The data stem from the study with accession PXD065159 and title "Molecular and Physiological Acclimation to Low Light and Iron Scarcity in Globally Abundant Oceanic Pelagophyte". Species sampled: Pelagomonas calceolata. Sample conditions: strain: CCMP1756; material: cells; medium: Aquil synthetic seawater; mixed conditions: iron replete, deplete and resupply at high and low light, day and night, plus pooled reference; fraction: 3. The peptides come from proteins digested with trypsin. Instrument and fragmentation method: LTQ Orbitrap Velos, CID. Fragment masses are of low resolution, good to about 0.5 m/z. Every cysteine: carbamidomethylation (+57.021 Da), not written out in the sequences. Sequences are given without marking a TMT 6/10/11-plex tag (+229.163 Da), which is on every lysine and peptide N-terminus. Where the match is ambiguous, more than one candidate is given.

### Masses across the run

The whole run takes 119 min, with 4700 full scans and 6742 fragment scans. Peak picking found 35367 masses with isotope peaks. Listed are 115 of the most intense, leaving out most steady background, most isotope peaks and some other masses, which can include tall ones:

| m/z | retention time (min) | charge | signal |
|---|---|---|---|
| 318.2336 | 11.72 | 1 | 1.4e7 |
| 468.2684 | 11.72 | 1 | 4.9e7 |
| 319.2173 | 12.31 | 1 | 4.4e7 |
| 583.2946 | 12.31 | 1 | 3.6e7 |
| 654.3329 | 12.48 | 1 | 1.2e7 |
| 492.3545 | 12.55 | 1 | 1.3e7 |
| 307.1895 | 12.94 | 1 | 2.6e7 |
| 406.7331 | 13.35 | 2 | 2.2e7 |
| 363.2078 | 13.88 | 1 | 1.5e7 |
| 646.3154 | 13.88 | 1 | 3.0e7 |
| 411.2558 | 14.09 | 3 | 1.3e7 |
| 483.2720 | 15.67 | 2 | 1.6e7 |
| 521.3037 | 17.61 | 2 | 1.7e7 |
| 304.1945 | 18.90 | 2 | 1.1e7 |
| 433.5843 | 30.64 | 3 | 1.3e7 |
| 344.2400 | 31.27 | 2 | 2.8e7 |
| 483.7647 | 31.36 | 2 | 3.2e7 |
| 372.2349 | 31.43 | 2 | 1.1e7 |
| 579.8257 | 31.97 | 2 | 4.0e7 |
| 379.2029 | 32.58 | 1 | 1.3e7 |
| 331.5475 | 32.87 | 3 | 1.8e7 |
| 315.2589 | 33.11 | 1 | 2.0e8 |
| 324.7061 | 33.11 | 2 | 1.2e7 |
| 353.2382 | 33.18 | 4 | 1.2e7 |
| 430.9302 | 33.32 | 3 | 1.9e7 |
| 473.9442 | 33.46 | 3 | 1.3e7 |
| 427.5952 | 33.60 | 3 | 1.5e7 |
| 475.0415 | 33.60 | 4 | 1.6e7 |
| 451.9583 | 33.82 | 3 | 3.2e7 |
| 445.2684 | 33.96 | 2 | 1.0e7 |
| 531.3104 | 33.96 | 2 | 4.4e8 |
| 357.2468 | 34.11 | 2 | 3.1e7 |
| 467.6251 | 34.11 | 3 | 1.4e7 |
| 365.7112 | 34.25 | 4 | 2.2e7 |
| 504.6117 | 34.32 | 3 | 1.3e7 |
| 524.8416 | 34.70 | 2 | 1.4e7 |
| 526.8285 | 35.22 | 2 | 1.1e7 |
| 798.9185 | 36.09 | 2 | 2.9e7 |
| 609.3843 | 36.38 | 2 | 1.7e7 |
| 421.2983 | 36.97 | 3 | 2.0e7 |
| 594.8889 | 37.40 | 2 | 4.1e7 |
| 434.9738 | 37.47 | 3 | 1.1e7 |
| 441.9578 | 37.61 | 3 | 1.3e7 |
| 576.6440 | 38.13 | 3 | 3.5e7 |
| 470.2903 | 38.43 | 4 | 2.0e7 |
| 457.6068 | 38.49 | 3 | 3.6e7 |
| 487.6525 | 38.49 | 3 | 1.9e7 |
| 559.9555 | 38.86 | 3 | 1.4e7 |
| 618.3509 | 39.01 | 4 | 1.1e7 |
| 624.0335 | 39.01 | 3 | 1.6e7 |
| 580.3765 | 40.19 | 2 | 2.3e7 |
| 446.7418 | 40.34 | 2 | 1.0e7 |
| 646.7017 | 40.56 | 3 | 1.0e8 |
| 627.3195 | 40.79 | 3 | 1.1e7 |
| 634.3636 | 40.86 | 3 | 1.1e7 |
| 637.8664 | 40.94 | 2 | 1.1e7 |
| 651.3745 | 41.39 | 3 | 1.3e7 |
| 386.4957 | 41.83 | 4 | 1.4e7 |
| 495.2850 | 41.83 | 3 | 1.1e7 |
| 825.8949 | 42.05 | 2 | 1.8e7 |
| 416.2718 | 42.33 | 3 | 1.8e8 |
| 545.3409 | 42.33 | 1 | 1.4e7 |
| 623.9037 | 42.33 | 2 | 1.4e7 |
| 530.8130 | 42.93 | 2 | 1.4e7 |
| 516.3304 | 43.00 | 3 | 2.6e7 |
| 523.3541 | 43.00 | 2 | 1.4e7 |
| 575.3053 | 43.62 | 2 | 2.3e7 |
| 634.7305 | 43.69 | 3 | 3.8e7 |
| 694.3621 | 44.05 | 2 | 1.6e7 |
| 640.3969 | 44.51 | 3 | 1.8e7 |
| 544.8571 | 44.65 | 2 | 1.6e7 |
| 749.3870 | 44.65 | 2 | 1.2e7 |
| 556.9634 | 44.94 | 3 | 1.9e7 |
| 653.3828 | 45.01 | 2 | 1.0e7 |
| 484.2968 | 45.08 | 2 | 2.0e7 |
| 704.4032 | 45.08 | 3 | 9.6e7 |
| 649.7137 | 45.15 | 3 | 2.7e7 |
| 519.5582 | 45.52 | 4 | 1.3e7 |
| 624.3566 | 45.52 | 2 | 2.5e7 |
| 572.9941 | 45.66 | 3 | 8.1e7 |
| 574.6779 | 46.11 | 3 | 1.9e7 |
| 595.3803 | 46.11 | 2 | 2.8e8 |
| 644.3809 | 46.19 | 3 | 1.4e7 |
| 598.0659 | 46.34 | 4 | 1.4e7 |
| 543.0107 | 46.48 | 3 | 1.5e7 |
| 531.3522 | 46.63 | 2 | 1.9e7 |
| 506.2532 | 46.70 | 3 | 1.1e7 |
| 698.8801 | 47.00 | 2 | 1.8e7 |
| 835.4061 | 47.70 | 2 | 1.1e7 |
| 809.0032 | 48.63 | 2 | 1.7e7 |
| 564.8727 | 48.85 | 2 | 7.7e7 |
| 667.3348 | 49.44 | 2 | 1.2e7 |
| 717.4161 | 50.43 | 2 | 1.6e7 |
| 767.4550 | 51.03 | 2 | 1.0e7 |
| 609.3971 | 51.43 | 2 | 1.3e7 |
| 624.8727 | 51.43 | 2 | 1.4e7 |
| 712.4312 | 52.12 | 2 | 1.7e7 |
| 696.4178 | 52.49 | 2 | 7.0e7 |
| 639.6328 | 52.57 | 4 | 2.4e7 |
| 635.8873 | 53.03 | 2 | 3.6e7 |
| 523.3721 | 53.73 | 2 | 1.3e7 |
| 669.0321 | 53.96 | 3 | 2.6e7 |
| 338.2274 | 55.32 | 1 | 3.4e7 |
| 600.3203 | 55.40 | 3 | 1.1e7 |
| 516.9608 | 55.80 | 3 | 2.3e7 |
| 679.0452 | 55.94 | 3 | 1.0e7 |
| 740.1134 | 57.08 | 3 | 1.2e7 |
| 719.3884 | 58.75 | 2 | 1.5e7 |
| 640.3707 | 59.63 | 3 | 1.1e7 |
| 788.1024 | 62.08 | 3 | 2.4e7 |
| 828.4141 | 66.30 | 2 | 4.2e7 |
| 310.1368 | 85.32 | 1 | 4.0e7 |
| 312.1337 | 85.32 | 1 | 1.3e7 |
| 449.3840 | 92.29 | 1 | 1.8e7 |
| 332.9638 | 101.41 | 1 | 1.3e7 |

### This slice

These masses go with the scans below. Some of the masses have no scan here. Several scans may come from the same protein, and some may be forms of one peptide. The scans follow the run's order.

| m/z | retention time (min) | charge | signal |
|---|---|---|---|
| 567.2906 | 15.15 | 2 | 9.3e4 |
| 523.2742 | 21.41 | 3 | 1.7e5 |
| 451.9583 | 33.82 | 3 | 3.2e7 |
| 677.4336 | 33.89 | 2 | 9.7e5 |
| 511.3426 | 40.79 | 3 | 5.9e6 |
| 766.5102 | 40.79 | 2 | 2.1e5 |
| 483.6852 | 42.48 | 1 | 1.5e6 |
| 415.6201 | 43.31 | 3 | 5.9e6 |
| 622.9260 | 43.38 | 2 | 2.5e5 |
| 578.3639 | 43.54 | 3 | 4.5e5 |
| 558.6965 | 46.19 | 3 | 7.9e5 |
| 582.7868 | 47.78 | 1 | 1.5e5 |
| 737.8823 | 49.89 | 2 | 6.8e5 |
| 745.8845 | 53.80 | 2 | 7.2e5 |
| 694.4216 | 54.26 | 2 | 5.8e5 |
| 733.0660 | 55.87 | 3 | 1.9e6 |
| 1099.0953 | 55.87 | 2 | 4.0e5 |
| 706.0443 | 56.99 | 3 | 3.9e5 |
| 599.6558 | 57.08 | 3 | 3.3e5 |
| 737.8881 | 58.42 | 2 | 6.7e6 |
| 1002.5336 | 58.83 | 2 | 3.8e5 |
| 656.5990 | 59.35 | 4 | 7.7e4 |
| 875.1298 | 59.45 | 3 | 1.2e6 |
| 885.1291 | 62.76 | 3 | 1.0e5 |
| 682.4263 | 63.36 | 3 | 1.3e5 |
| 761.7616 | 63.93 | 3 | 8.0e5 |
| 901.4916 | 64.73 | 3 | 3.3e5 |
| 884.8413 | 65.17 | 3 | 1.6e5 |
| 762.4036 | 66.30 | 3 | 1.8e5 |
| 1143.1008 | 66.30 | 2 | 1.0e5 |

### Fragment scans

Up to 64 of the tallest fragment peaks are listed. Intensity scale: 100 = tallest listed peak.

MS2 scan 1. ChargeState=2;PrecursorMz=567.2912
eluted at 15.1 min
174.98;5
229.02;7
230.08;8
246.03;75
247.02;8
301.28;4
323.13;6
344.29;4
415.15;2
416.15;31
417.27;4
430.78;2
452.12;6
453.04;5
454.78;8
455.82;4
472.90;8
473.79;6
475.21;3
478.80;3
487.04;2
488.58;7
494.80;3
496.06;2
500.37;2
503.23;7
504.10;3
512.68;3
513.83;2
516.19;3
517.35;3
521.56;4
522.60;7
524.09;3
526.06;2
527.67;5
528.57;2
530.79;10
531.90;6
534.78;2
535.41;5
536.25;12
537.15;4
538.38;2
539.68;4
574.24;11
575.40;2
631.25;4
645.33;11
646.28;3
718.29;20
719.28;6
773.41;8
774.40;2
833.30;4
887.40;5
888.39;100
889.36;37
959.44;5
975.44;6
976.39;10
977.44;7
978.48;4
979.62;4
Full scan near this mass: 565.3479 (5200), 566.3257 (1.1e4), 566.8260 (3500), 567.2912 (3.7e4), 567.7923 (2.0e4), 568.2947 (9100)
Assignments: 174.98 [y1], 246.03 [y2], 301.28 [b1], 416.15 [b2], 475.21 [a3], 503.23 [b3], 504.10 [b3 iso1], 574.24 [b4], 575.40 [b4 iso1], 631.25 [y6], 645.33 [b5], 646.28 [b5 iso1], 718.29 [y7], 719.28 [y7 iso1], 773.41 [b6], 774.40 [b6 iso1], 833.30 [y8], 888.39 [b7], 889.36 [b7 iso1], 959.44 [b8]
Candidate: ADSAAQDAR 99%
Protein: Dynein heavy chain, cytoplasmic (PECAL_2P26800, A0A8J2SDE7)

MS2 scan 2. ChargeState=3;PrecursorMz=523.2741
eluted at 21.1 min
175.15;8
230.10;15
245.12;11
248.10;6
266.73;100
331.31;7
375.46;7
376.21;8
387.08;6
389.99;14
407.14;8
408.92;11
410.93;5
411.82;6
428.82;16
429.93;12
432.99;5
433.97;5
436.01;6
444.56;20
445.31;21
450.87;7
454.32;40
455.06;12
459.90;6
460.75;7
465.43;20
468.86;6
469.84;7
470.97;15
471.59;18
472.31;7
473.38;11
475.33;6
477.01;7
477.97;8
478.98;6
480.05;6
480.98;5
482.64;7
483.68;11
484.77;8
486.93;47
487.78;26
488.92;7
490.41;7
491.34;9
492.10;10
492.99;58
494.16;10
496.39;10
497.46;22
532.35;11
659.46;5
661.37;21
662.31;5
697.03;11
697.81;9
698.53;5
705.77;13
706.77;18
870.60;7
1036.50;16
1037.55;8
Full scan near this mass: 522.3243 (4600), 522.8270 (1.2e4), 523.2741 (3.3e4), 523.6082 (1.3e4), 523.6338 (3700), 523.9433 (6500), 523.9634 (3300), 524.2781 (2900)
Assignments: no assignments
Candidate: no reliable match

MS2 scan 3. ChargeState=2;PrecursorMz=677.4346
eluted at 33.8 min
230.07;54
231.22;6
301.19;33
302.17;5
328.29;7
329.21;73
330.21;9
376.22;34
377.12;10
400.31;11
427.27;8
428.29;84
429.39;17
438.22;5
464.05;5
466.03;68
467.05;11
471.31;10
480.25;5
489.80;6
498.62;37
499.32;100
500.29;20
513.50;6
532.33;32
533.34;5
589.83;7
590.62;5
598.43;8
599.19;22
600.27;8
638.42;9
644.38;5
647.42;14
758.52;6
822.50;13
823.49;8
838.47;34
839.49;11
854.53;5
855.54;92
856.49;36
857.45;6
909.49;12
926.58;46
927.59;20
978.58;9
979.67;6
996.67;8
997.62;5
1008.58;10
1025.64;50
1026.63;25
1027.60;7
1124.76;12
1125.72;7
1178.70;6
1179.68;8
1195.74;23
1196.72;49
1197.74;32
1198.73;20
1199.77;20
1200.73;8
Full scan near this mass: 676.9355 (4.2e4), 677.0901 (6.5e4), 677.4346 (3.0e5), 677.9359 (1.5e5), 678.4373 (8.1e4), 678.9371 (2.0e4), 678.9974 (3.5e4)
Assignments: 301.19 [a1], 329.21 [b1], 376.22 [y1], 377.12 [y1 iso1], 400.31 [a2], 428.29 [b2], 429.39 [b2 iso1], 471.31 [a3], 489.80 [b7(2+)], 499.32 [b3], 500.29 [b3 iso1], 513.50 [y7(2+)], 532.33 [y2], 533.34 [y2 iso1], 644.38 [y3-NH3], 758.52 [y4], 822.50 [b6], 823.49 [b6 iso1], 838.47 [y5-NH3], 839.49 [y5-NH3 iso1], 855.54 [y5], 856.49 [y5 iso1], 909.49 [y6-NH3], 926.58 [y6], 927.59 [y6 iso1], 978.58 [b7], 979.67 [b7 iso1], 1008.58 [y7-NH3], 1025.64 [y7], 1026.63 [y7 iso1]
Candidate: VVAPPERK 98%
Protein: Actin (PECAL_3P16930, A0A8J2X2J8)

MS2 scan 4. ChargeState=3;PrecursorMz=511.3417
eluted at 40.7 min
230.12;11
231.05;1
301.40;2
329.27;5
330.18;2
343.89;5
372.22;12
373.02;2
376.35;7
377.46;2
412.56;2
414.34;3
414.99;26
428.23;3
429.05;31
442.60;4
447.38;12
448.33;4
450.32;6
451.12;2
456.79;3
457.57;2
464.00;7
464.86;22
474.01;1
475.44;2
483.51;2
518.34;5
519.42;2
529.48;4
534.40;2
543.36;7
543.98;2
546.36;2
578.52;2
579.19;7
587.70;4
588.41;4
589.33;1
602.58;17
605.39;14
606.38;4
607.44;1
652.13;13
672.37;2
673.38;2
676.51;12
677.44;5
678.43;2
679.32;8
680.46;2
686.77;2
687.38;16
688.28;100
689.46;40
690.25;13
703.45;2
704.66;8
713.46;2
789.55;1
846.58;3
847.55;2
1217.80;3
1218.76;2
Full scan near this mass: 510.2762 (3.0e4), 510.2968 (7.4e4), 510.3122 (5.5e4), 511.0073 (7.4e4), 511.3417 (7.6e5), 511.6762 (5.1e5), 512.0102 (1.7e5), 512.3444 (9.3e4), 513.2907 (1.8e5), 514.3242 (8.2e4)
Assignments: 329.27 [b1], 343.89 [b2(2+)], 372.22 [b3(2+)], 376.35 [y1], 377.46 [y1 iso1], 414.99 [y7-H2O(2+)], 429.05 [b4(2+)], 447.38 [y2], 448.33 [y2 iso1], 518.34 [y3], 519.42 [y3 iso1], 534.40 [b7-H2O(2+)], 543.36 [b7(2+)], 588.41 [y4-NH3], 589.33 [y4-NH3 iso1], 602.58 [y8(2+)], 605.39 [y4], 606.38 [y4 iso1], 676.51 [y5], 677.44 [y5 iso1], 789.55 [y6], 846.58 [y7], 847.55 [y7 iso1]
Candidate: VKGLASAAK 99%
Protein: Elongation factor Ts, mitochondrial (PECAL_1P32730, A0A8J2SFN5)

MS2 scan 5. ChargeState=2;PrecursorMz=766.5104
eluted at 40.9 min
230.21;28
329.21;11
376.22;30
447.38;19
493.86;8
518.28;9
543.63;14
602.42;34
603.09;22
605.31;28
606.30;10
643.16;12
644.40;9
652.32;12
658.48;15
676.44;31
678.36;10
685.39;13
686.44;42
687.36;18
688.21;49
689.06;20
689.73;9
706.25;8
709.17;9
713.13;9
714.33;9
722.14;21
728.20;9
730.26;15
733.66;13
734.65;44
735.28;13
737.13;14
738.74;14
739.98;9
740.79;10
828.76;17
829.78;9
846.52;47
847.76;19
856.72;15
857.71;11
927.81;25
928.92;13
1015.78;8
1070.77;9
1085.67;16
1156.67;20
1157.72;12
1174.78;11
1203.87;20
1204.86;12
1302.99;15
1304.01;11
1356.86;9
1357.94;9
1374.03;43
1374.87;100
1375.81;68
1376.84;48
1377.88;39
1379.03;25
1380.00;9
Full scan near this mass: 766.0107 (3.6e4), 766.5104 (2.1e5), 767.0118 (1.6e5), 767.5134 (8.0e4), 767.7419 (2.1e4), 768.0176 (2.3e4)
The same neutral mass as scan 4, at another charge and at about the same time. Shared peaks include that scan's b1, y1, y2, y3, y4, y5, y7 and y8(2+).
Assignments: 329.21 [b1], 376.22 [y1], 447.38 [y2], 518.28 [y3], 602.42 [y8(2+)], 605.31 [y4], 606.30 [y4 iso1], 658.48 [a2], 676.44 [y5], 686.44 [b2], 687.36 [b2 iso1], 846.52 [y7], 856.72 [b4], 927.81 [b5], 928.92 [b5 iso1], 1085.67 [b7], 1156.67 [b8], 1157.72 [b8 iso1], 1203.87 [y8], 1204.86 [y8 iso1]
Candidate: VKGLASAAK 99%
Protein: Elongation factor Ts, mitochondrial (PECAL_1P32730, A0A8J2SFN5)

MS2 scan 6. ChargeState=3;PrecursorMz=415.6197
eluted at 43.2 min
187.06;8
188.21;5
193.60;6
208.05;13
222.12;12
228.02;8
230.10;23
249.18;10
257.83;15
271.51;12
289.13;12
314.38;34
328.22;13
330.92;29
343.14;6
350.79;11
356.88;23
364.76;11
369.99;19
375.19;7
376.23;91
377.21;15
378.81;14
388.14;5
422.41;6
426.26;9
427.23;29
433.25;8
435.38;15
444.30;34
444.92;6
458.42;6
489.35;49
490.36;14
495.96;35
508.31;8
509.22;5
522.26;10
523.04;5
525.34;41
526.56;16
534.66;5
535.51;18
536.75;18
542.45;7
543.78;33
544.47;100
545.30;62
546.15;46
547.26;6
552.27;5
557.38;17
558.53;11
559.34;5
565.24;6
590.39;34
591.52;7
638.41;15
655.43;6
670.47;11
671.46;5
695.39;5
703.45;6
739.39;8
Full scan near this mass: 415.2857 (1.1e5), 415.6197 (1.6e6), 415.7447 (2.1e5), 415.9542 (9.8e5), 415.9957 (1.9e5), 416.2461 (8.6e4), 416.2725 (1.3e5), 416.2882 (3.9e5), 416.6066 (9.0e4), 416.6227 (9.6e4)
Assignments: 193.60 [b1(2+)], 222.12 [b2(2+)], 328.22 [b4(2+)], 376.23 [y1], 377.21 [y1 iso1], 378.81 [b5(2+)], 426.26 [b2-NH3 or b6-H2O(2+)], 435.38 [b6(2+)], 489.35 [y2], 490.36 [y2 iso1], 525.34 [b3-NH3], 542.45 [b3], 590.39 [y3], 591.52 [y3 iso1], 655.43 [b4], 703.45 [y4]
Candidate: RGVLTLK 99%
Protein: Actin (PECAL_3P16930, A0A8J2X2J8)

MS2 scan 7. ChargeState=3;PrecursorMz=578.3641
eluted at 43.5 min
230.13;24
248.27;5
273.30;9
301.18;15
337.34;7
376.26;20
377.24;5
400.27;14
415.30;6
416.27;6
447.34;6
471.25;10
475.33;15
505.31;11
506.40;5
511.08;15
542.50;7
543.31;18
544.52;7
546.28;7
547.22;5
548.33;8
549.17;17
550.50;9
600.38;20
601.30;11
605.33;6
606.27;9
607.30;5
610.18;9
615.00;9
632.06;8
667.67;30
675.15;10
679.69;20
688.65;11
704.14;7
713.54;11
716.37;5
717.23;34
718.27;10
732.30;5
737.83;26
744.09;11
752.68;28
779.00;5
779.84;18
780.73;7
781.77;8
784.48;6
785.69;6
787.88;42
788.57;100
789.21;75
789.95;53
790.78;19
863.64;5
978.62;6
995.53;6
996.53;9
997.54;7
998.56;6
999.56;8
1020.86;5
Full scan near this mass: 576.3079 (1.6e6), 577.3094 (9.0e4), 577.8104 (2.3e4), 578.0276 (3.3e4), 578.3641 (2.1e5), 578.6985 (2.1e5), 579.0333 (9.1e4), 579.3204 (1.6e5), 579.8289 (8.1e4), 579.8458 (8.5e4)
Assignments: 273.30 [a1], 301.18 [b1], 376.26 [y1], 377.24 [y1 iso1], 400.27 [b2], 471.25 [b3], 475.33 [y4(2+)], 505.31 [y2], 511.08 [y5(2+)], 600.38 [b4], 615.00 [b8(2+)], 632.06 [y7(2+)], 667.67 [y8(2+)], 679.69 [b9(2+)], 713.54 [b5], 717.23 [y9(2+)], 784.48 [b6]
Candidate: AVAEIASKEK 99%
Protein: Cytosol aminopeptidase domain-containing protein (PCAL00307_LOCUS9378, A0A7S3ZU80)

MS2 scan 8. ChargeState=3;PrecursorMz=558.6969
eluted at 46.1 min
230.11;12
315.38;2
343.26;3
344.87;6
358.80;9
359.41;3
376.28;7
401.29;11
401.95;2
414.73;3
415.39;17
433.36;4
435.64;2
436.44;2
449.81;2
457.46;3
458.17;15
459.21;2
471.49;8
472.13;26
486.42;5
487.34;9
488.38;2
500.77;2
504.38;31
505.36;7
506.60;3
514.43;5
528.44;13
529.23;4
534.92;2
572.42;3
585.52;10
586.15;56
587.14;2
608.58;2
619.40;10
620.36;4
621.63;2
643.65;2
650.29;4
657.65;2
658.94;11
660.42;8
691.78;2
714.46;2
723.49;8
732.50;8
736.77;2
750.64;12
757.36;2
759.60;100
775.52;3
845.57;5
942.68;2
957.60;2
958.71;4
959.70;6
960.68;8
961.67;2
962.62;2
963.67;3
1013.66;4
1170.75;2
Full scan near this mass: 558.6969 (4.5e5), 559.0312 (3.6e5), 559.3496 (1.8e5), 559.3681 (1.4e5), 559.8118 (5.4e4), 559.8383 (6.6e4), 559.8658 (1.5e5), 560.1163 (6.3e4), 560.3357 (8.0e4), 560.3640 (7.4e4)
Assignments: 358.80 [b2(2+)], 376.28 [y1], 415.39 [b3(2+)], 472.13 [b4(2+)], 486.42 [y2-H2O], 487.34 [y2-NH3], 488.38 [y2-NH3 iso1], 504.38 [y2], 505.36 [y2 iso1], 528.44 [b5(2+)], 586.15 [b6(2+)], 619.40 [y3], 620.36 [y3 iso1], 732.50 [y4], 845.57 [y5], 942.68 [b4], 958.71 [y6], 1170.75 [b6]
Candidate: EKILLDQK 99%
Protein: Elongation factor Ts, mitochondrial (PECAL_1P32730, A0A8J2SFN5)

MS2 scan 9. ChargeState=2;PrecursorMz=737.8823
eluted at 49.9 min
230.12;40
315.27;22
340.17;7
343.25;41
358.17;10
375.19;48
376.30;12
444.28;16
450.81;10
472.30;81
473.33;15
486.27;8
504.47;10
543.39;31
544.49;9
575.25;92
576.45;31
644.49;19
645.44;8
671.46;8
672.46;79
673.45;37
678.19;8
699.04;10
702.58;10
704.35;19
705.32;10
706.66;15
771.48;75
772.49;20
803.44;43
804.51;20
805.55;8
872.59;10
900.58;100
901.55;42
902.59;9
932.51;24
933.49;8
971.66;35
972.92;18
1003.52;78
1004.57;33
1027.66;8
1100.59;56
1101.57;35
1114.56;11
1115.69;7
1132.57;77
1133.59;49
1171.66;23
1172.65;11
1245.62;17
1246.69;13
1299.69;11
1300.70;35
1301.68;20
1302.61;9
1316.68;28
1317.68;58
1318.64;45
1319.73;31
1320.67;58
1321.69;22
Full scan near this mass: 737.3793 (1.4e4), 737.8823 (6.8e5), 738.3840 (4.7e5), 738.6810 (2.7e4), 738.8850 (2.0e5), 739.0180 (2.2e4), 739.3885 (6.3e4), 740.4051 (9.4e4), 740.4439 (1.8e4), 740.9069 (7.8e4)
Assignments: 315.27 [a1], 343.25 [b1], 358.17 [y3-NH3], 375.19 [y3], 376.30 [y3 iso1], 444.28 [a2], 472.30 [b2], 473.33 [b2 iso1], 486.27 [y4-H2O], 504.47 [y4], 543.39 [b3], 544.49 [b3 iso1], 575.25 [y5], 576.45 [y5 iso1], 644.49 [a4], 672.46 [b4], 673.45 [b4 iso1], 704.35 [y6], 705.32 [y6 iso1], 771.48 [b5], 772.49 [b5 iso1], 803.44 [y7], 804.51 [y7 iso1], 872.59 [a6], 900.58 [b6], 901.55 [b6 iso1], 932.51 [y8], 933.49 [y8 iso1], 971.66 [b7], 1003.52 [y9], 1004.57 [y9 iso1], 1100.59 [b8], 1101.57 [b8 iso1], 1114.56 [y10-H2O], 1115.69 [y10-H2O iso1], 1132.57 [y10], 1133.59 [y10 iso1], 1171.66 [b9], 1172.65 [b9 iso1], 1300.70 [b10], 1301.68 [b10 iso1]
Candidate: IEAEVEAEAER 99%
Protein: Uncharacterized protein (PECAL_6P20890, A0A8J2SZA0)

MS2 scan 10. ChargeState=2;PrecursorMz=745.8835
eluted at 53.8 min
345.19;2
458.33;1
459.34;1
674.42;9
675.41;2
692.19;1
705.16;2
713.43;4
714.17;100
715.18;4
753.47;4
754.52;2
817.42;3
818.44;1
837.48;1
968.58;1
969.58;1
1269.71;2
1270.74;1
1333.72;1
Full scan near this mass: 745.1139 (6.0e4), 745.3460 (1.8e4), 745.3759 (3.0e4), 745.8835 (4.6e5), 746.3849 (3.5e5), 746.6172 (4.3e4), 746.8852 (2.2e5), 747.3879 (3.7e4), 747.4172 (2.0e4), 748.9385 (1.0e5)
Assignments: 458.33 [b2], 674.42 [b4], 675.41 [b4 iso1], 817.42 [y4], 818.44 [y4 iso1], 837.48 [b5], 968.58 [b6]
Candidate: DLTDYMM[Oxidation]K 80% or DLTDYM[Oxidation]MK 10%
Protein: Actin (PECAL_3P16930, A0A8J2X2J8)

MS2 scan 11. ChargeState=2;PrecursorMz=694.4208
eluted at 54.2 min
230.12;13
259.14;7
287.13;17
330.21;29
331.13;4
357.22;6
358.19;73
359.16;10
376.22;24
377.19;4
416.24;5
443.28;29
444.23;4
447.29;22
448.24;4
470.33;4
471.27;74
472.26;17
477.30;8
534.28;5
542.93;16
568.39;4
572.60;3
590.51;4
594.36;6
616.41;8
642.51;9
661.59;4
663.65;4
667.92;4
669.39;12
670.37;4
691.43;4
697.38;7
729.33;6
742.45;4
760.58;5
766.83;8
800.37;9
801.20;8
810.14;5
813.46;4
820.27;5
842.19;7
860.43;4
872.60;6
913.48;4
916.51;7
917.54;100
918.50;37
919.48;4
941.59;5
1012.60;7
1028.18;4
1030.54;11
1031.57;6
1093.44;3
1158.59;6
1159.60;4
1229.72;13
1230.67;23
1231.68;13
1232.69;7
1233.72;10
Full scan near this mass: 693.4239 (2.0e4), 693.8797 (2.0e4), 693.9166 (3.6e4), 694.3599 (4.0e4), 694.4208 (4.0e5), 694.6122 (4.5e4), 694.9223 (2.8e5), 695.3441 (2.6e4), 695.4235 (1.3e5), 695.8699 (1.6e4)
Assignments: 259.14 [a1], 287.13 [b1], 330.21 [a2], 358.19 [b2], 359.16 [b2 iso1], 376.22 [y1], 377.19 [y1 iso1], 443.28 [a3], 447.29 [y2], 448.24 [y2 iso1], 471.27 [b3], 472.26 [b3 iso1], 568.39 [b4], 594.36 [y3], 669.39 [a5], 691.43 [y4], 697.38 [b5], 913.48 [a7], 917.54 [y6], 918.50 [y6 iso1], 941.59 [b7], 1030.54 [y7], 1031.57 [y7 iso1]
Candidate: GALPEPFAK 99%
Protein: Homoserine dehydrogenase (PECAL_3P28860, A0A8J2WYN7)

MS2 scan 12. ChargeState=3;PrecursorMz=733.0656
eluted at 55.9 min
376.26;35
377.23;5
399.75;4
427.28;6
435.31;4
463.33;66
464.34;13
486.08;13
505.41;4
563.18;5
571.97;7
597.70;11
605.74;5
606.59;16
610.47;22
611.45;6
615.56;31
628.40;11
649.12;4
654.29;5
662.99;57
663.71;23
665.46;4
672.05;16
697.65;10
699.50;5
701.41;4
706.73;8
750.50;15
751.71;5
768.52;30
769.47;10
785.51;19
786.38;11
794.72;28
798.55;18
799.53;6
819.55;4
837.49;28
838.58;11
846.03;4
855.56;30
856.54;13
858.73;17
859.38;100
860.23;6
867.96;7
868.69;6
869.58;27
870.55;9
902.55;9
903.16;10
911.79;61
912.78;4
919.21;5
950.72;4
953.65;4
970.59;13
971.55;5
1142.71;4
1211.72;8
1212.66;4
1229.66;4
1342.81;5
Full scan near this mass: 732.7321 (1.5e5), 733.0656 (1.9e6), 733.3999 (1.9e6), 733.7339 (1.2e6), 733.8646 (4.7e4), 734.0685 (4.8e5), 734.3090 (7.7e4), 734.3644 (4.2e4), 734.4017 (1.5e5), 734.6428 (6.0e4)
Assignments: 376.26 [y1], 377.23 [y1 iso1], 463.33 [y2], 464.34 [y2 iso1], 486.08 [b8(2+)], 505.41 [b9-H2O(2+)], 571.97 [b10(2+)], 606.59 [b11-H2O(2+)], 610.47 [y3], 615.56 [b11(2+)], 628.40 [b4], 662.99 [b12-H2O(2+)], 672.05 [b12(2+)], 699.50 [a5], 750.50 [y5-H2O], 768.52 [y5], 769.47 [y5 iso1], 785.51 [y14(2+) or b15-H2O(2+)], 794.72 [b15(2+)], 798.55 [b6], 799.53 [b6 iso1], 837.49 [y6-H2O], 838.58 [y6-H2O iso1], 855.56 [y6], 856.54 [y6 iso1], 867.96 [b16(2+)], 869.58 [b7], 870.55 [b7 iso1], 902.55 [b17-H2O(2+)], 911.79 [b17(2+)], 953.65 [b8-NH3], 970.59 [b8], 971.55 [b8 iso1], 1142.71 [b10], 1211.72 [b11-H2O], 1229.66 [b11], 1342.81 [b12]
Candidate: NLGNVAATGDSISGTFSK 99%
Protein: Uncharacterized protein (PECAL_3P17910, A0A8J2SPL4)

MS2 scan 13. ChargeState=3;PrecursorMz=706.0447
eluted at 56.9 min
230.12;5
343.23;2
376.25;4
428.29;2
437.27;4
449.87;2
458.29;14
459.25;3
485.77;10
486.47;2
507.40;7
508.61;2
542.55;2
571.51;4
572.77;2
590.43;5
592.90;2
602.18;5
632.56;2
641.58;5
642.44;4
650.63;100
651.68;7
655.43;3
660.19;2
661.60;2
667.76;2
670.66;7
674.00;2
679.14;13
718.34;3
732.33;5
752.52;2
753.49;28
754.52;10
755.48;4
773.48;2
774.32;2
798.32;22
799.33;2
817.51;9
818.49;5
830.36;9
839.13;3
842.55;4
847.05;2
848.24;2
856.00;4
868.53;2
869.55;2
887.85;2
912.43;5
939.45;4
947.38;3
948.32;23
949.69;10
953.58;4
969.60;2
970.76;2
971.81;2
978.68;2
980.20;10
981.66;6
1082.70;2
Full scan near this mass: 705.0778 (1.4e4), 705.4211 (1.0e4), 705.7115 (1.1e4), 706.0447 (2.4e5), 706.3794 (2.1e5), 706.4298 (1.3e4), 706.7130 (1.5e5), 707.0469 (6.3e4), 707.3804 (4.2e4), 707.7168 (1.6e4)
Assignments: 343.23 [b1], 376.25 [y1], 458.29 [b2], 459.25 [b2 iso1], 485.77 [b7(2+)], 507.40 [y2], 571.51 [b3], 650.63 [b10(2+)], 773.48 [y11(2+)], 817.51 [y4], 818.49 [y4 iso1], 830.36 [y12(2+)]
Candidate: LDLAGRDLTDYM[Oxidation]MK 85% or LDLAGRDLTDYMM[Oxidation]K 15%
Protein: Actin (PECAL_3P16930, A0A8J2X2J8)

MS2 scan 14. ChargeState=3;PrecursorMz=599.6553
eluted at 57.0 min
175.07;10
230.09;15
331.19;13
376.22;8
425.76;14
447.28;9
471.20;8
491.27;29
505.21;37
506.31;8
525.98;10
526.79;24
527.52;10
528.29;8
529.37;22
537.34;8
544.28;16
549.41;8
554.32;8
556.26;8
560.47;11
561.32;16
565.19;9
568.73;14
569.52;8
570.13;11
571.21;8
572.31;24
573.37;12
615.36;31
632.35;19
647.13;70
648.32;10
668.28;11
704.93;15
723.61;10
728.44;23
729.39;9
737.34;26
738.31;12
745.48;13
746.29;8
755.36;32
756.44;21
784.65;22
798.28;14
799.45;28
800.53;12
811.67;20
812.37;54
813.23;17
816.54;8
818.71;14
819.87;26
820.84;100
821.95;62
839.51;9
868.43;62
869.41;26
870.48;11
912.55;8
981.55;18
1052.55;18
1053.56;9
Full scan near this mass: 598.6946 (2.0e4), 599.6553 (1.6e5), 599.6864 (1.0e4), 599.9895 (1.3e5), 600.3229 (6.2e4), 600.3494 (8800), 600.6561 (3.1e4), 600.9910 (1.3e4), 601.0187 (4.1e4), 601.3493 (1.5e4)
Assignments: 175.07 [y1], 331.19 [y2], 491.27 [b6(2+)], 505.21 [b2], 506.31 [b2 iso1], 526.79 [b7(2+)], 544.28 [y4-NH3], 556.26 [y10-H2O(2+)], 561.32 [y4], 615.36 [y5-NH3], 632.35 [y5], 647.13 [y11(2+)], 668.28 [b3], 728.44 [y6-NH3], 729.39 [y6-NH3 iso1], 737.34 [b4-H2O], 738.31 [b4-H2O iso1], 745.48 [y6], 746.29 [y6 iso1], 755.36 [b4], 799.45 [y7-NH3], 800.53 [y7-NH3 iso1], 812.37 [b12(2+)], 816.54 [y7], 868.43 [b5], 869.41 [b5 iso1], 912.55 [y8-NH3], 981.55 [b6], 1052.55 [b7], 1053.56 [b7 iso1]
Candidate: CDYSLLALATERR 99%
Protein: Uncharacterized protein (PECAL_6P20890, A0A8J2SZA0)

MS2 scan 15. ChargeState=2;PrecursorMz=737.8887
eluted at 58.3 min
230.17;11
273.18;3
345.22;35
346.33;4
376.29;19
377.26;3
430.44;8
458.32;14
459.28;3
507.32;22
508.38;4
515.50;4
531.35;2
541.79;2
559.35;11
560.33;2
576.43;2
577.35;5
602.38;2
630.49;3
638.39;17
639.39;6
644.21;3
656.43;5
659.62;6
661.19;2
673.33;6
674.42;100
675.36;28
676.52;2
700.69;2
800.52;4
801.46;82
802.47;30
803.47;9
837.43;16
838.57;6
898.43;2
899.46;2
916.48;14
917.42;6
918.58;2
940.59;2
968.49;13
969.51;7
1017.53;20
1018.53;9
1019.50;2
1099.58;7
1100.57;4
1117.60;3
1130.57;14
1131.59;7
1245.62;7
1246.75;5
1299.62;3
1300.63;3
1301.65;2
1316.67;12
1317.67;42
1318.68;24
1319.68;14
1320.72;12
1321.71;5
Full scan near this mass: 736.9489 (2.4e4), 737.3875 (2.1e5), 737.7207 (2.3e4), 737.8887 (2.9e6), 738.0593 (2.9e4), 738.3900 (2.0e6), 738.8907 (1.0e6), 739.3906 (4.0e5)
Assignments: 345.22 [b1], 376.29 [y1], 377.26 [y1 iso1], 430.44 [a2], 458.32 [b2], 459.28 [b2 iso1], 507.32 [y2], 508.38 [y2 iso1], 531.35 [a3], 559.35 [b3], 560.33 [b3 iso1], 638.39 [y3], 639.39 [y3 iso1], 656.43 [b4-H2O], 674.42 [b4], 675.36 [b4 iso1], 801.46 [y4], 802.47 [y4 iso1], 837.43 [b5], 838.57 [b5 iso1], 898.43 [y5-H2O], 916.48 [y5], 917.42 [y5 iso1], 968.49 [b6], 969.51 [b6 iso1], 1017.53 [y6], 1018.53 [y6 iso1], 1099.58 [b7], 1100.57 [b7 iso1], 1130.57 [y7], 1131.59 [y7 iso1]
Candidate: DLTDYMMK 99%
Protein: Actin (PECAL_3P16930, A0A8J2X2J8)

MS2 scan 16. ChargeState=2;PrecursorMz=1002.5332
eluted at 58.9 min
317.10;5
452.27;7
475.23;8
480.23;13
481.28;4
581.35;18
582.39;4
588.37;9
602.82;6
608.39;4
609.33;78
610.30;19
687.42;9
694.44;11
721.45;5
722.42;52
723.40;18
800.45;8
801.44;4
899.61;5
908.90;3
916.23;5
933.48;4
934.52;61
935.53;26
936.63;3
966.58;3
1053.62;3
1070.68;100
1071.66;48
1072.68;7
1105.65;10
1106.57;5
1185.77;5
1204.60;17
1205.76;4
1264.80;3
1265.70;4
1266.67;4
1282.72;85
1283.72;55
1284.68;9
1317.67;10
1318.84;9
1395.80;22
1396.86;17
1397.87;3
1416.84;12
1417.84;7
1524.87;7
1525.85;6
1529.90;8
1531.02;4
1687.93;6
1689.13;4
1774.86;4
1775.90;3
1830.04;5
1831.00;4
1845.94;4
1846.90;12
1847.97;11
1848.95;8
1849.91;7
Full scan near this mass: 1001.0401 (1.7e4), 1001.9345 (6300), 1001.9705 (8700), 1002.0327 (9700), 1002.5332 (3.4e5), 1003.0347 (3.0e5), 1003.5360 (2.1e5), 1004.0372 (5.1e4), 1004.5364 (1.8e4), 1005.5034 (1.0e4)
Assignments: 317.10 [b1], 452.27 [a2], 475.23 [y4], 480.23 [b2], 481.28 [b2 iso1], 581.35 [a3], 588.37 [y5], 609.33 [b3], 610.30 [b3 iso1], 687.42 [y6], 694.44 [a4], 722.42 [b4], 723.40 [b4 iso1], 800.45 [y7], 899.61 [y8], 934.52 [b6], 935.53 [b6 iso1], 1053.62 [y10-NH3], 1070.68 [y10], 1071.66 [y10 iso1], 1105.65 [b8], 1106.57 [b8 iso1], 1185.77 [y11], 1204.60 [b9], 1205.76 [b9 iso1], 1264.80 [y12-H2O], 1265.70 [y12-NH3], 1282.72 [y12], 1283.72 [y12 iso1], 1317.67 [b10], 1318.84 [b10 iso1], 1395.80 [y13], 1396.86 [y13 iso1], 1416.84 [b11], 1417.84 [b11 iso1], 1524.87 [y14], 1525.85 [y14 iso1], 1529.90 [b12], 1531.02 [b12 iso1], 1687.93 [y15], 1830.04 [b15], 1831.00 [b15 iso1]
Candidate: SYELPDGNVIVIGNER 99%
Protein: Actin (PECAL_3P16930, A0A8J2X2J8)

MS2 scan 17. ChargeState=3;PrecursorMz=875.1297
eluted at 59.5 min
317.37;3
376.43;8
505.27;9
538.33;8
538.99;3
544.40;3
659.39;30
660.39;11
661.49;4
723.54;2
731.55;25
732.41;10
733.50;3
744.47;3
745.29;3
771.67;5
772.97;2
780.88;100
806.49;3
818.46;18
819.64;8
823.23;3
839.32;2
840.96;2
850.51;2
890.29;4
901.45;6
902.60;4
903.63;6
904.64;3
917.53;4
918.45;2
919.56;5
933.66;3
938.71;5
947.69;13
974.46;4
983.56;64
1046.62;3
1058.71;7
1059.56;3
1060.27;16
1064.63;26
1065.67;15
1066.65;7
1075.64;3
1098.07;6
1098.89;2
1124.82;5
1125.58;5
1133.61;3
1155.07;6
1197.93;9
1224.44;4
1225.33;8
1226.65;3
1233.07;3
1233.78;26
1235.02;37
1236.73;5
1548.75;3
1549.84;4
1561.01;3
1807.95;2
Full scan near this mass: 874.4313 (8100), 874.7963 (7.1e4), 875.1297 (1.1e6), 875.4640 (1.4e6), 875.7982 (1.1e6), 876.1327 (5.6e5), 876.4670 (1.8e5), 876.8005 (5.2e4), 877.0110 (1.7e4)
Assignments: 317.37 [b1], 376.43 [y1], 505.27 [y2], 538.33 [b7(2+)], 544.40 [b3], 659.39 [b4], 660.39 [b4 iso1], 731.55 [y4], 732.41 [y4 iso1], 780.88 [b12(2+)], 806.49 [b5], 818.46 [y5], 819.64 [y5 iso1], 903.63 [b14(2+)], 917.53 [y6], 918.45 [y6 iso1], 919.56 [b6], 1046.62 [y7-H2O], 1058.71 [b7-NH3], 1059.56 [b7-NH3 iso1], 1060.27 [b17(2+)], 1064.63 [y7], 1065.67 [y7 iso1], 1075.64 [b7], 1124.82 [b18(2+)], 1548.75 [y12], 1549.84 [y12 iso1]
Candidate: SLNDFLRPQGSDFVSPEEK 99%
Protein: peptidylprolyl isomerase (PCAL00307_LOCUS7748, A0A7S3ZS85)

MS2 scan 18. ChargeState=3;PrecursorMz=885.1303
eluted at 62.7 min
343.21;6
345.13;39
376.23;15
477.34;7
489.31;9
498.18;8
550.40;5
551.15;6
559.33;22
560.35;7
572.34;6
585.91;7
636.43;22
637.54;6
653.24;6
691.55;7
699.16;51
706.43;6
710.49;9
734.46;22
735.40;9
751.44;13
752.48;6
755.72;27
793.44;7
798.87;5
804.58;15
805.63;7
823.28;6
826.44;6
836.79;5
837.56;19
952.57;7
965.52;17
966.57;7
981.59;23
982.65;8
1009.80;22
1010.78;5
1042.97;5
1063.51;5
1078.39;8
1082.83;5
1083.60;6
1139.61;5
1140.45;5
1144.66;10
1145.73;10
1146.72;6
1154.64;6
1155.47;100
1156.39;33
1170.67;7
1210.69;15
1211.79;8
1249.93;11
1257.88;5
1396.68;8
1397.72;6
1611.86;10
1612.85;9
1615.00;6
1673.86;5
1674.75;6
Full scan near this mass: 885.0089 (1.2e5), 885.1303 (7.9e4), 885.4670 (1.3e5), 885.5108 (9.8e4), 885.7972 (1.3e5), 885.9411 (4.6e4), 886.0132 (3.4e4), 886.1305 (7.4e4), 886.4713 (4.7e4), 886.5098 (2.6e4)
Assignments: 345.13 [b1], 376.23 [y1], 489.31 [y2], 550.40 [b8(2+)], 585.91 [b9(2+)], 636.43 [y3], 637.54 [y3 iso1], 699.16 [b11(2+)], 734.46 [y4-NH3], 735.40 [y4-NH3 iso1], 751.44 [y4], 752.48 [y4 iso1], 755.72 [b12(2+)], 981.59 [y6], 982.65 [y6 iso1], 1009.80 [b16(2+)], 1139.61 [b18(2+)], 1144.66 [y7], 1155.47 [y18(2+)], 1170.67 [b9], 1396.68 [b11], 1397.72 [b11 iso1]
Candidate: DPREDVASAPELYTEDFLK 99%
Protein: Uncharacterized protein (PECAL_6P20890, A0A8J2SZA0)

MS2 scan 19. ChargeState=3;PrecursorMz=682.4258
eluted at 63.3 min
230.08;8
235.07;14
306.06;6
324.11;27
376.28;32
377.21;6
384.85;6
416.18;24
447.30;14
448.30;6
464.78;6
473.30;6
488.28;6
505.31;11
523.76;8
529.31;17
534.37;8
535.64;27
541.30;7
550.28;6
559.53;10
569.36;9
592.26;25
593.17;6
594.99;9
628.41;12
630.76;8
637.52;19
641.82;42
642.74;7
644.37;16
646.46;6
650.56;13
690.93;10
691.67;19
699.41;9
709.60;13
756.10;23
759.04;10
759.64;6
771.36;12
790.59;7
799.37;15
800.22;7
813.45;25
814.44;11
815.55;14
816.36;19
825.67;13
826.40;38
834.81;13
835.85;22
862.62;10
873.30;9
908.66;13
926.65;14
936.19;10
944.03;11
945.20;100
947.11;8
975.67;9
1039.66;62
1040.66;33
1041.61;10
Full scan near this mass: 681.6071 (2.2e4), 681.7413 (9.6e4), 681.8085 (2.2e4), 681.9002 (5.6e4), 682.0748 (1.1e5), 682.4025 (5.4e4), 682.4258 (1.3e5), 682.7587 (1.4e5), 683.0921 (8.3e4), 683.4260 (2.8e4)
Assignments: 376.28 [y1], 377.21 [y1 iso1], 416.18 [b2], 464.78 [b8(2+)], 505.31 [y2], 523.76 [y5(2+)], 529.31 [b3], 559.53 [y6(2+)], 592.26 [b11(2+)], 594.99 [y7(2+)], 628.41 [b4], 630.76 [y8(2+)], 699.41 [b5], 709.60 [y10(2+)], 759.04 [y11(2+)], 771.36 [b12(2+)], 815.55 [y12(2+)], 826.40 [b13-H2O(2+)], 835.85 [b13(2+)], 862.62 [y3], 873.30 [y13(2+)], 975.67 [y4]
Candidate: ADIVASAAAALKEK 99%
Protein: Beta-hexosaminidase bacterial type N-terminal domain-containing protein (PCAL00307_LOCUS12126, A0A7S4E820)

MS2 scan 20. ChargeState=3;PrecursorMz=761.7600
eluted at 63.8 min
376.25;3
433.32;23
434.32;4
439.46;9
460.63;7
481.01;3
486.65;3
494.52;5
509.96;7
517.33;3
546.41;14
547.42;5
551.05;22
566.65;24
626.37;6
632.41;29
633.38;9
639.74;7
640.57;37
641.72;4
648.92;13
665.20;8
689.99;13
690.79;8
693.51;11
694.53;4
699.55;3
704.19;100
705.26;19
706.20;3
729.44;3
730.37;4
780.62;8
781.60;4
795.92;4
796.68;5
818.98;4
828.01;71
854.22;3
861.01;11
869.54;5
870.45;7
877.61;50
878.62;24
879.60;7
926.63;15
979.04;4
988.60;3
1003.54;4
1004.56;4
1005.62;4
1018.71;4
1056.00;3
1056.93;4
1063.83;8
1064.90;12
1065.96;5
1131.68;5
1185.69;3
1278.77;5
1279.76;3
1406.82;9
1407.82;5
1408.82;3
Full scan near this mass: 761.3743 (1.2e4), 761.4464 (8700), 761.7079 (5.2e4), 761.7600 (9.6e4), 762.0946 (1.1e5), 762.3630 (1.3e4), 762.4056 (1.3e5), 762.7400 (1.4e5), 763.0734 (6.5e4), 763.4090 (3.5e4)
Assignments: 376.25 [y1], 433.32 [y2], 434.32 [y2 iso1], 439.46 [y6(2+)], 509.96 [b6(2+)], 546.41 [y3], 547.42 [y3 iso1], 566.65 [b7(2+)], 693.51 [y4], 694.53 [y4 iso1], 704.19 [b9(2+)], 780.62 [y5], 781.60 [y5 iso1], 869.54 [b12(2+)], 877.61 [y6], 878.62 [y6 iso1], 988.60 [y7-NH3], 1018.71 [b6], 1131.68 [b7], 1278.77 [b8], 1279.76 [b8 iso1], 1406.82 [b9], 1407.82 [b9 iso1]
Candidate: FRCPEVLFQPSFIGK 99%
Protein: Actin (PECAL_3P16930, A0A8J2X2J8)

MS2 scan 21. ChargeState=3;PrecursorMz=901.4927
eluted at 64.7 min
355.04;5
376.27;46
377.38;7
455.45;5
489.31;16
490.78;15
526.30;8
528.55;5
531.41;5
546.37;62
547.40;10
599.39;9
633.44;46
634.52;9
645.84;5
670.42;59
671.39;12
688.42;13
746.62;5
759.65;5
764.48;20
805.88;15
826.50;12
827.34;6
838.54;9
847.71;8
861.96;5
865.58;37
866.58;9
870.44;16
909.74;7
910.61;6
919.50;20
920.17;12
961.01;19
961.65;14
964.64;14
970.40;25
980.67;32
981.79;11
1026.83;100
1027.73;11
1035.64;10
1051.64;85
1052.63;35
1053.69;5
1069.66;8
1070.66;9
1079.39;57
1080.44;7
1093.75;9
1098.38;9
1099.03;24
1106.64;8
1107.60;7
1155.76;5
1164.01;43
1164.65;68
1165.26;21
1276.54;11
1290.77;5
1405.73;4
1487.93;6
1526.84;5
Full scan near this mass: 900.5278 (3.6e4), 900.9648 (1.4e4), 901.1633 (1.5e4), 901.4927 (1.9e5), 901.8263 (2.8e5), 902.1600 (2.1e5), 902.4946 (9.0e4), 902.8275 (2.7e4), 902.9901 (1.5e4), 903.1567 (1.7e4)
Assignments: 376.27 [y1], 377.38 [y1 iso1], 455.45 [b9(2+)], 489.31 [y2], 490.78 [b10(2+)], 526.30 [b11(2+)], 546.37 [y3], 547.40 [y3 iso1], 599.39 [b5], 633.44 [y4], 634.52 [y4 iso1], 645.84 [b14(2+)], 670.42 [b6], 671.39 [b6 iso1], 764.48 [y5], 805.88 [b17(2+)], 826.50 [y14(2+)], 838.54 [b8], 861.96 [y15(2+)], 865.58 [y6], 866.58 [y6 iso1], 870.44 [b18(2+)], 909.74 [b9], 919.50 [b19(2+)], 961.01 [b20-H2O(2+)], 964.64 [y7], 970.40 [b20(2+)], 980.67 [b10], 981.79 [b10 iso1], 1026.83 [b21-H2O(2+)], 1035.64 [b21(2+)], 1051.64 [b11], 1079.39 [b22(2+)], 1093.75 [y8], 1099.03 [b23-H2O(2+) or b23-NH3(2+)], 1164.01 [b24(2+)], 1290.77 [b14], 1405.73 [b15]
Candidate: LGGAAAPAAAAPAADGFEVTMSGLK 99%
Protein: peptidylprolyl isomerase (PECAL_1P26940, A0A8J2WS52)

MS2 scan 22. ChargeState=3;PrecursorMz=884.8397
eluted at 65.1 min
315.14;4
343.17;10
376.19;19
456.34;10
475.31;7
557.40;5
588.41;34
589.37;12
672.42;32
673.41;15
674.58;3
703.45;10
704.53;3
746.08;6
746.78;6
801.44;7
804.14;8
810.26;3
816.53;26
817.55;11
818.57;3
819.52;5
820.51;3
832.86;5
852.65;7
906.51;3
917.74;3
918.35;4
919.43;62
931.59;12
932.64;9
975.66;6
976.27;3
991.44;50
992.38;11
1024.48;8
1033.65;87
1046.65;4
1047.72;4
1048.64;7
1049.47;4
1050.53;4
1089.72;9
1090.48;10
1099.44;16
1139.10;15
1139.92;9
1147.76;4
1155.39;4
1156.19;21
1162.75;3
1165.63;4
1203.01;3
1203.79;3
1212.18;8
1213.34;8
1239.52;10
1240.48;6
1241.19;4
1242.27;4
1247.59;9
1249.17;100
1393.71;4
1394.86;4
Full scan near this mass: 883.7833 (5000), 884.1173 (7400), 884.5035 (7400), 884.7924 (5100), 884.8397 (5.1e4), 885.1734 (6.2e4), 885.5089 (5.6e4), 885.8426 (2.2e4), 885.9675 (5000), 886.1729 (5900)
Assignments: 343.17 [b1], 376.19 [y1], 456.34 [b2], 475.31 [y2], 557.40 [b3], 588.41 [y3], 589.37 [y3 iso1], 672.42 [b4], 673.41 [b4 iso1], 703.45 [y4], 704.53 [y4 iso1], 746.08 [y9(2+)], 804.14 [b10(2+)], 816.53 [y5], 817.55 [y5 iso1], 819.52 [b5], 820.51 [b5 iso1], 906.51 [b6], 917.74 [y12(2+)], 919.43 [b12(2+)], 931.59 [y6], 932.64 [y6 iso1], 975.66 [b13(2+)], 991.44 [y13(2+)], 1024.48 [b14-NH3(2+) or b14-H2O(2+)], 1046.65 [y7], 1047.72 [y7 iso1], 1048.64 [y14(2+)], 1089.72 [b15(2+)], 1099.44 [y15(2+)], 1139.10 [b16(2+)], 1162.75 [b8]
Candidate: LLTDFSQQSKDDIDLVK 99%
Protein: Translocation protein SEC62 (PECAL_2P20360, A0A8J2WWS6)

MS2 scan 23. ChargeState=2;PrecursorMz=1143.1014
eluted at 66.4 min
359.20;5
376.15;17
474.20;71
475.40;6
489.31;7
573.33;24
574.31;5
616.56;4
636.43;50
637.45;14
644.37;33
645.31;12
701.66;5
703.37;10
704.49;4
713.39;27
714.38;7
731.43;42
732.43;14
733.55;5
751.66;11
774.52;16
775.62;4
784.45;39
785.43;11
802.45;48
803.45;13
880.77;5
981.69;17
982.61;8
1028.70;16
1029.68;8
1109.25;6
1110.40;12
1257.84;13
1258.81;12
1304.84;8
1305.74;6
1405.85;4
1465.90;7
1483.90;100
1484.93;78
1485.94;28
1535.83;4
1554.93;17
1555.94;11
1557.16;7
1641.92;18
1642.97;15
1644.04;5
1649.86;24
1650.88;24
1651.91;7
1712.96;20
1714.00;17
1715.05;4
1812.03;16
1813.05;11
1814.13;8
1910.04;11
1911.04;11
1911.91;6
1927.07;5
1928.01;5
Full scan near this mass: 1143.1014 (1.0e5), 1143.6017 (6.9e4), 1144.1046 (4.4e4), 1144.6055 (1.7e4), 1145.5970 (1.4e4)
Compared with scan 18, this peptide measures about 368.18 Da lighter. The peaks in common include scan 18's y1, y2, y3, y4 and y6. Moved by the same mass: scan 18's b9 to 802.45 (b6 here), b11 to 1028.70 (b8 here).
Assignments: 359.20 [b1], 376.15 [y1], 474.20 [b2], 475.40 [b2 iso1], 489.31 [y2], 573.33 [b3], 574.31 [b3 iso1], 636.43 [y3], 637.45 [y3 iso1], 644.37 [b4], 645.31 [b4 iso1], 703.37 [a5], 713.39 [b5-H2O], 731.43 [b5], 732.43 [b5 iso1], 751.66 [y4], 774.52 [a6], 784.45 [b6-H2O], 785.43 [b6-H2O iso1], 802.45 [b6], 803.45 [b6 iso1], 981.69 [y6], 982.61 [y6 iso1], 1028.70 [b8], 1029.68 [b8 iso1], 1257.84 [y8], 1258.81 [y8 iso1], 1304.84 [b10], 1305.74 [b10 iso1], 1405.85 [b11], 1465.90 [y10-H2O], 1483.90 [y10], 1484.93 [y10 iso1], 1554.93 [y11], 1555.94 [y11 iso1], 1641.92 [y12], 1642.97 [y12 iso1], 1649.86 [b13], 1650.88 [b13 iso1], 1712.96 [y13], 1714.00 [y13 iso1], 1812.03 [y14], 1813.05 [y14 iso1], 1910.04 [b15 or y15-NH3], 1927.07 [y15], 1928.01 [y15 iso1]
Candidate: EDVASAPELYTEDFLK 99%
Protein: Uncharacterized protein (PECAL_6P20890, A0A8J2SZA0)

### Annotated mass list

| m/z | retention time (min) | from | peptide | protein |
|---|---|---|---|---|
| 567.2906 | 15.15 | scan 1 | ADSAAQDAR | Dynein heavy chain, cytoplasmic (A0A8J2SDE7) |
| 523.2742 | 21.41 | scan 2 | unlabelled | - |
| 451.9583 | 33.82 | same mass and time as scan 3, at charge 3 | VVAPPERK | Actin (A0A8J2X2J8) |
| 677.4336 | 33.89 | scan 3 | VVAPPERK | Actin (A0A8J2X2J8) |
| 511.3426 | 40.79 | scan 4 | VKGLASAAK | Elongation factor Ts, mitochondrial (A0A8J2SFN5) |
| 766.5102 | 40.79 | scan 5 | VKGLASAAK | Elongation factor Ts, mitochondrial (A0A8J2SFN5) |
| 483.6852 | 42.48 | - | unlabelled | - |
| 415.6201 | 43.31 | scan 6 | RGVLTLK | Actin (A0A8J2X2J8) |
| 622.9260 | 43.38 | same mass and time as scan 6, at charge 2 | RGVLTLK | Actin (A0A8J2X2J8) |
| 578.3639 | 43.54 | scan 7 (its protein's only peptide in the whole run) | AVAEIASKEK | Cytosol aminopeptidase domain-containing protein (A0A7S3ZU80) (rests on one peptide) |
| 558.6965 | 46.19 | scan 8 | EKILLDQK | Elongation factor Ts, mitochondrial (A0A8J2SFN5) |
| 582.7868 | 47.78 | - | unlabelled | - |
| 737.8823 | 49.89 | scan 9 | IEAEVEAEAER | Uncharacterized protein (A0A8J2SZA0) |
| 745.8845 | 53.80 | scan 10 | DLTDYMM[Oxidation]K (site uncertain) | Actin (A0A8J2X2J8) |
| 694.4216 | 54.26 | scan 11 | GALPEPFAK | Homoserine dehydrogenase (A0A8J2WYN7) |
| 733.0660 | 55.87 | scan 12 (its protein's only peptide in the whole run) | NLGNVAATGDSISGTFSK | Uncharacterized protein (A0A8J2SPL4) (rests on one peptide) |
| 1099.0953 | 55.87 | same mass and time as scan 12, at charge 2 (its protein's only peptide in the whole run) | NLGNVAATGDSISGTFSK | Uncharacterized protein (A0A8J2SPL4) (rests on one peptide) |
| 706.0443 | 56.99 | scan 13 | LDLAGRDLTDYM[Oxidation]MK (site uncertain) | Actin (A0A8J2X2J8) |
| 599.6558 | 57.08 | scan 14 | CDYSLLALATERR | Uncharacterized protein (A0A8J2SZA0) |
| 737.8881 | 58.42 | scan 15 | DLTDYMMK | Actin (A0A8J2X2J8) |
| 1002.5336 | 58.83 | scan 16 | SYELPDGNVIVIGNER | Actin (A0A8J2X2J8) |
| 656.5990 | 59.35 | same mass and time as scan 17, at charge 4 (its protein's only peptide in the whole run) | SLNDFLRPQGSDFVSPEEK | peptidylprolyl isomerase (A0A7S3ZS85) (rests on one peptide) |
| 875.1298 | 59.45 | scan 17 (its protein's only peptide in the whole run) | SLNDFLRPQGSDFVSPEEK | peptidylprolyl isomerase (A0A7S3ZS85) (rests on one peptide) |
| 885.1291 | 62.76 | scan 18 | DPREDVASAPELYTEDFLK | Uncharacterized protein (A0A8J2SZA0) |
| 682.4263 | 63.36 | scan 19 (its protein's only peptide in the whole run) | ADIVASAAAALKEK | Beta-hexosaminidase bacterial type N-terminal domain-containing protein (A0A7S4E820) (rests on one peptide) |
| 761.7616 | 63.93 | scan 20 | FRCPEVLFQPSFIGK | Actin (A0A8J2X2J8) |
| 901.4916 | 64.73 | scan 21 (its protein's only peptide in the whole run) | LGGAAAPAAAAPAADGFEVTMSGLK | peptidylprolyl isomerase (A0A8J2WS52) (rests on one peptide) |
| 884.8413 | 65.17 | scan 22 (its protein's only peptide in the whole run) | LLTDFSQQSKDDIDLVK | Translocation protein SEC62 (A0A8J2WWS6) (rests on one peptide) |
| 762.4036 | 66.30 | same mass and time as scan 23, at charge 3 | EDVASAPELYTEDFLK | Uncharacterized protein (A0A8J2SZA0) |
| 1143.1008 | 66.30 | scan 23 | EDVASAPELYTEDFLK | Uncharacterized protein (A0A8J2SZA0) |

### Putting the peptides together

- Scans 3, 6, 10, 13, 15, 16 and 20: 6 peptides of Actin (PECAL_3P16930, A0A8J2X2J8). These scans cover residues 64-70, 180-193, 241-271 and 331-338 of its 377 residues.
- Scans 4, 5 and 8: 2 peptides of Elongation factor Ts, mitochondrial (PECAL_1P32730, A0A8J2SFN5). These scans cover residues 107-115 and 220-227 of its 267 residues.
- Scans 9, 14, 18 and 23: 4 peptides of Uncharacterized protein (PECAL_6P20890, A0A8J2SZA0). These scans cover residues 70-88, 134-144 and 225-237 of its 510 residues.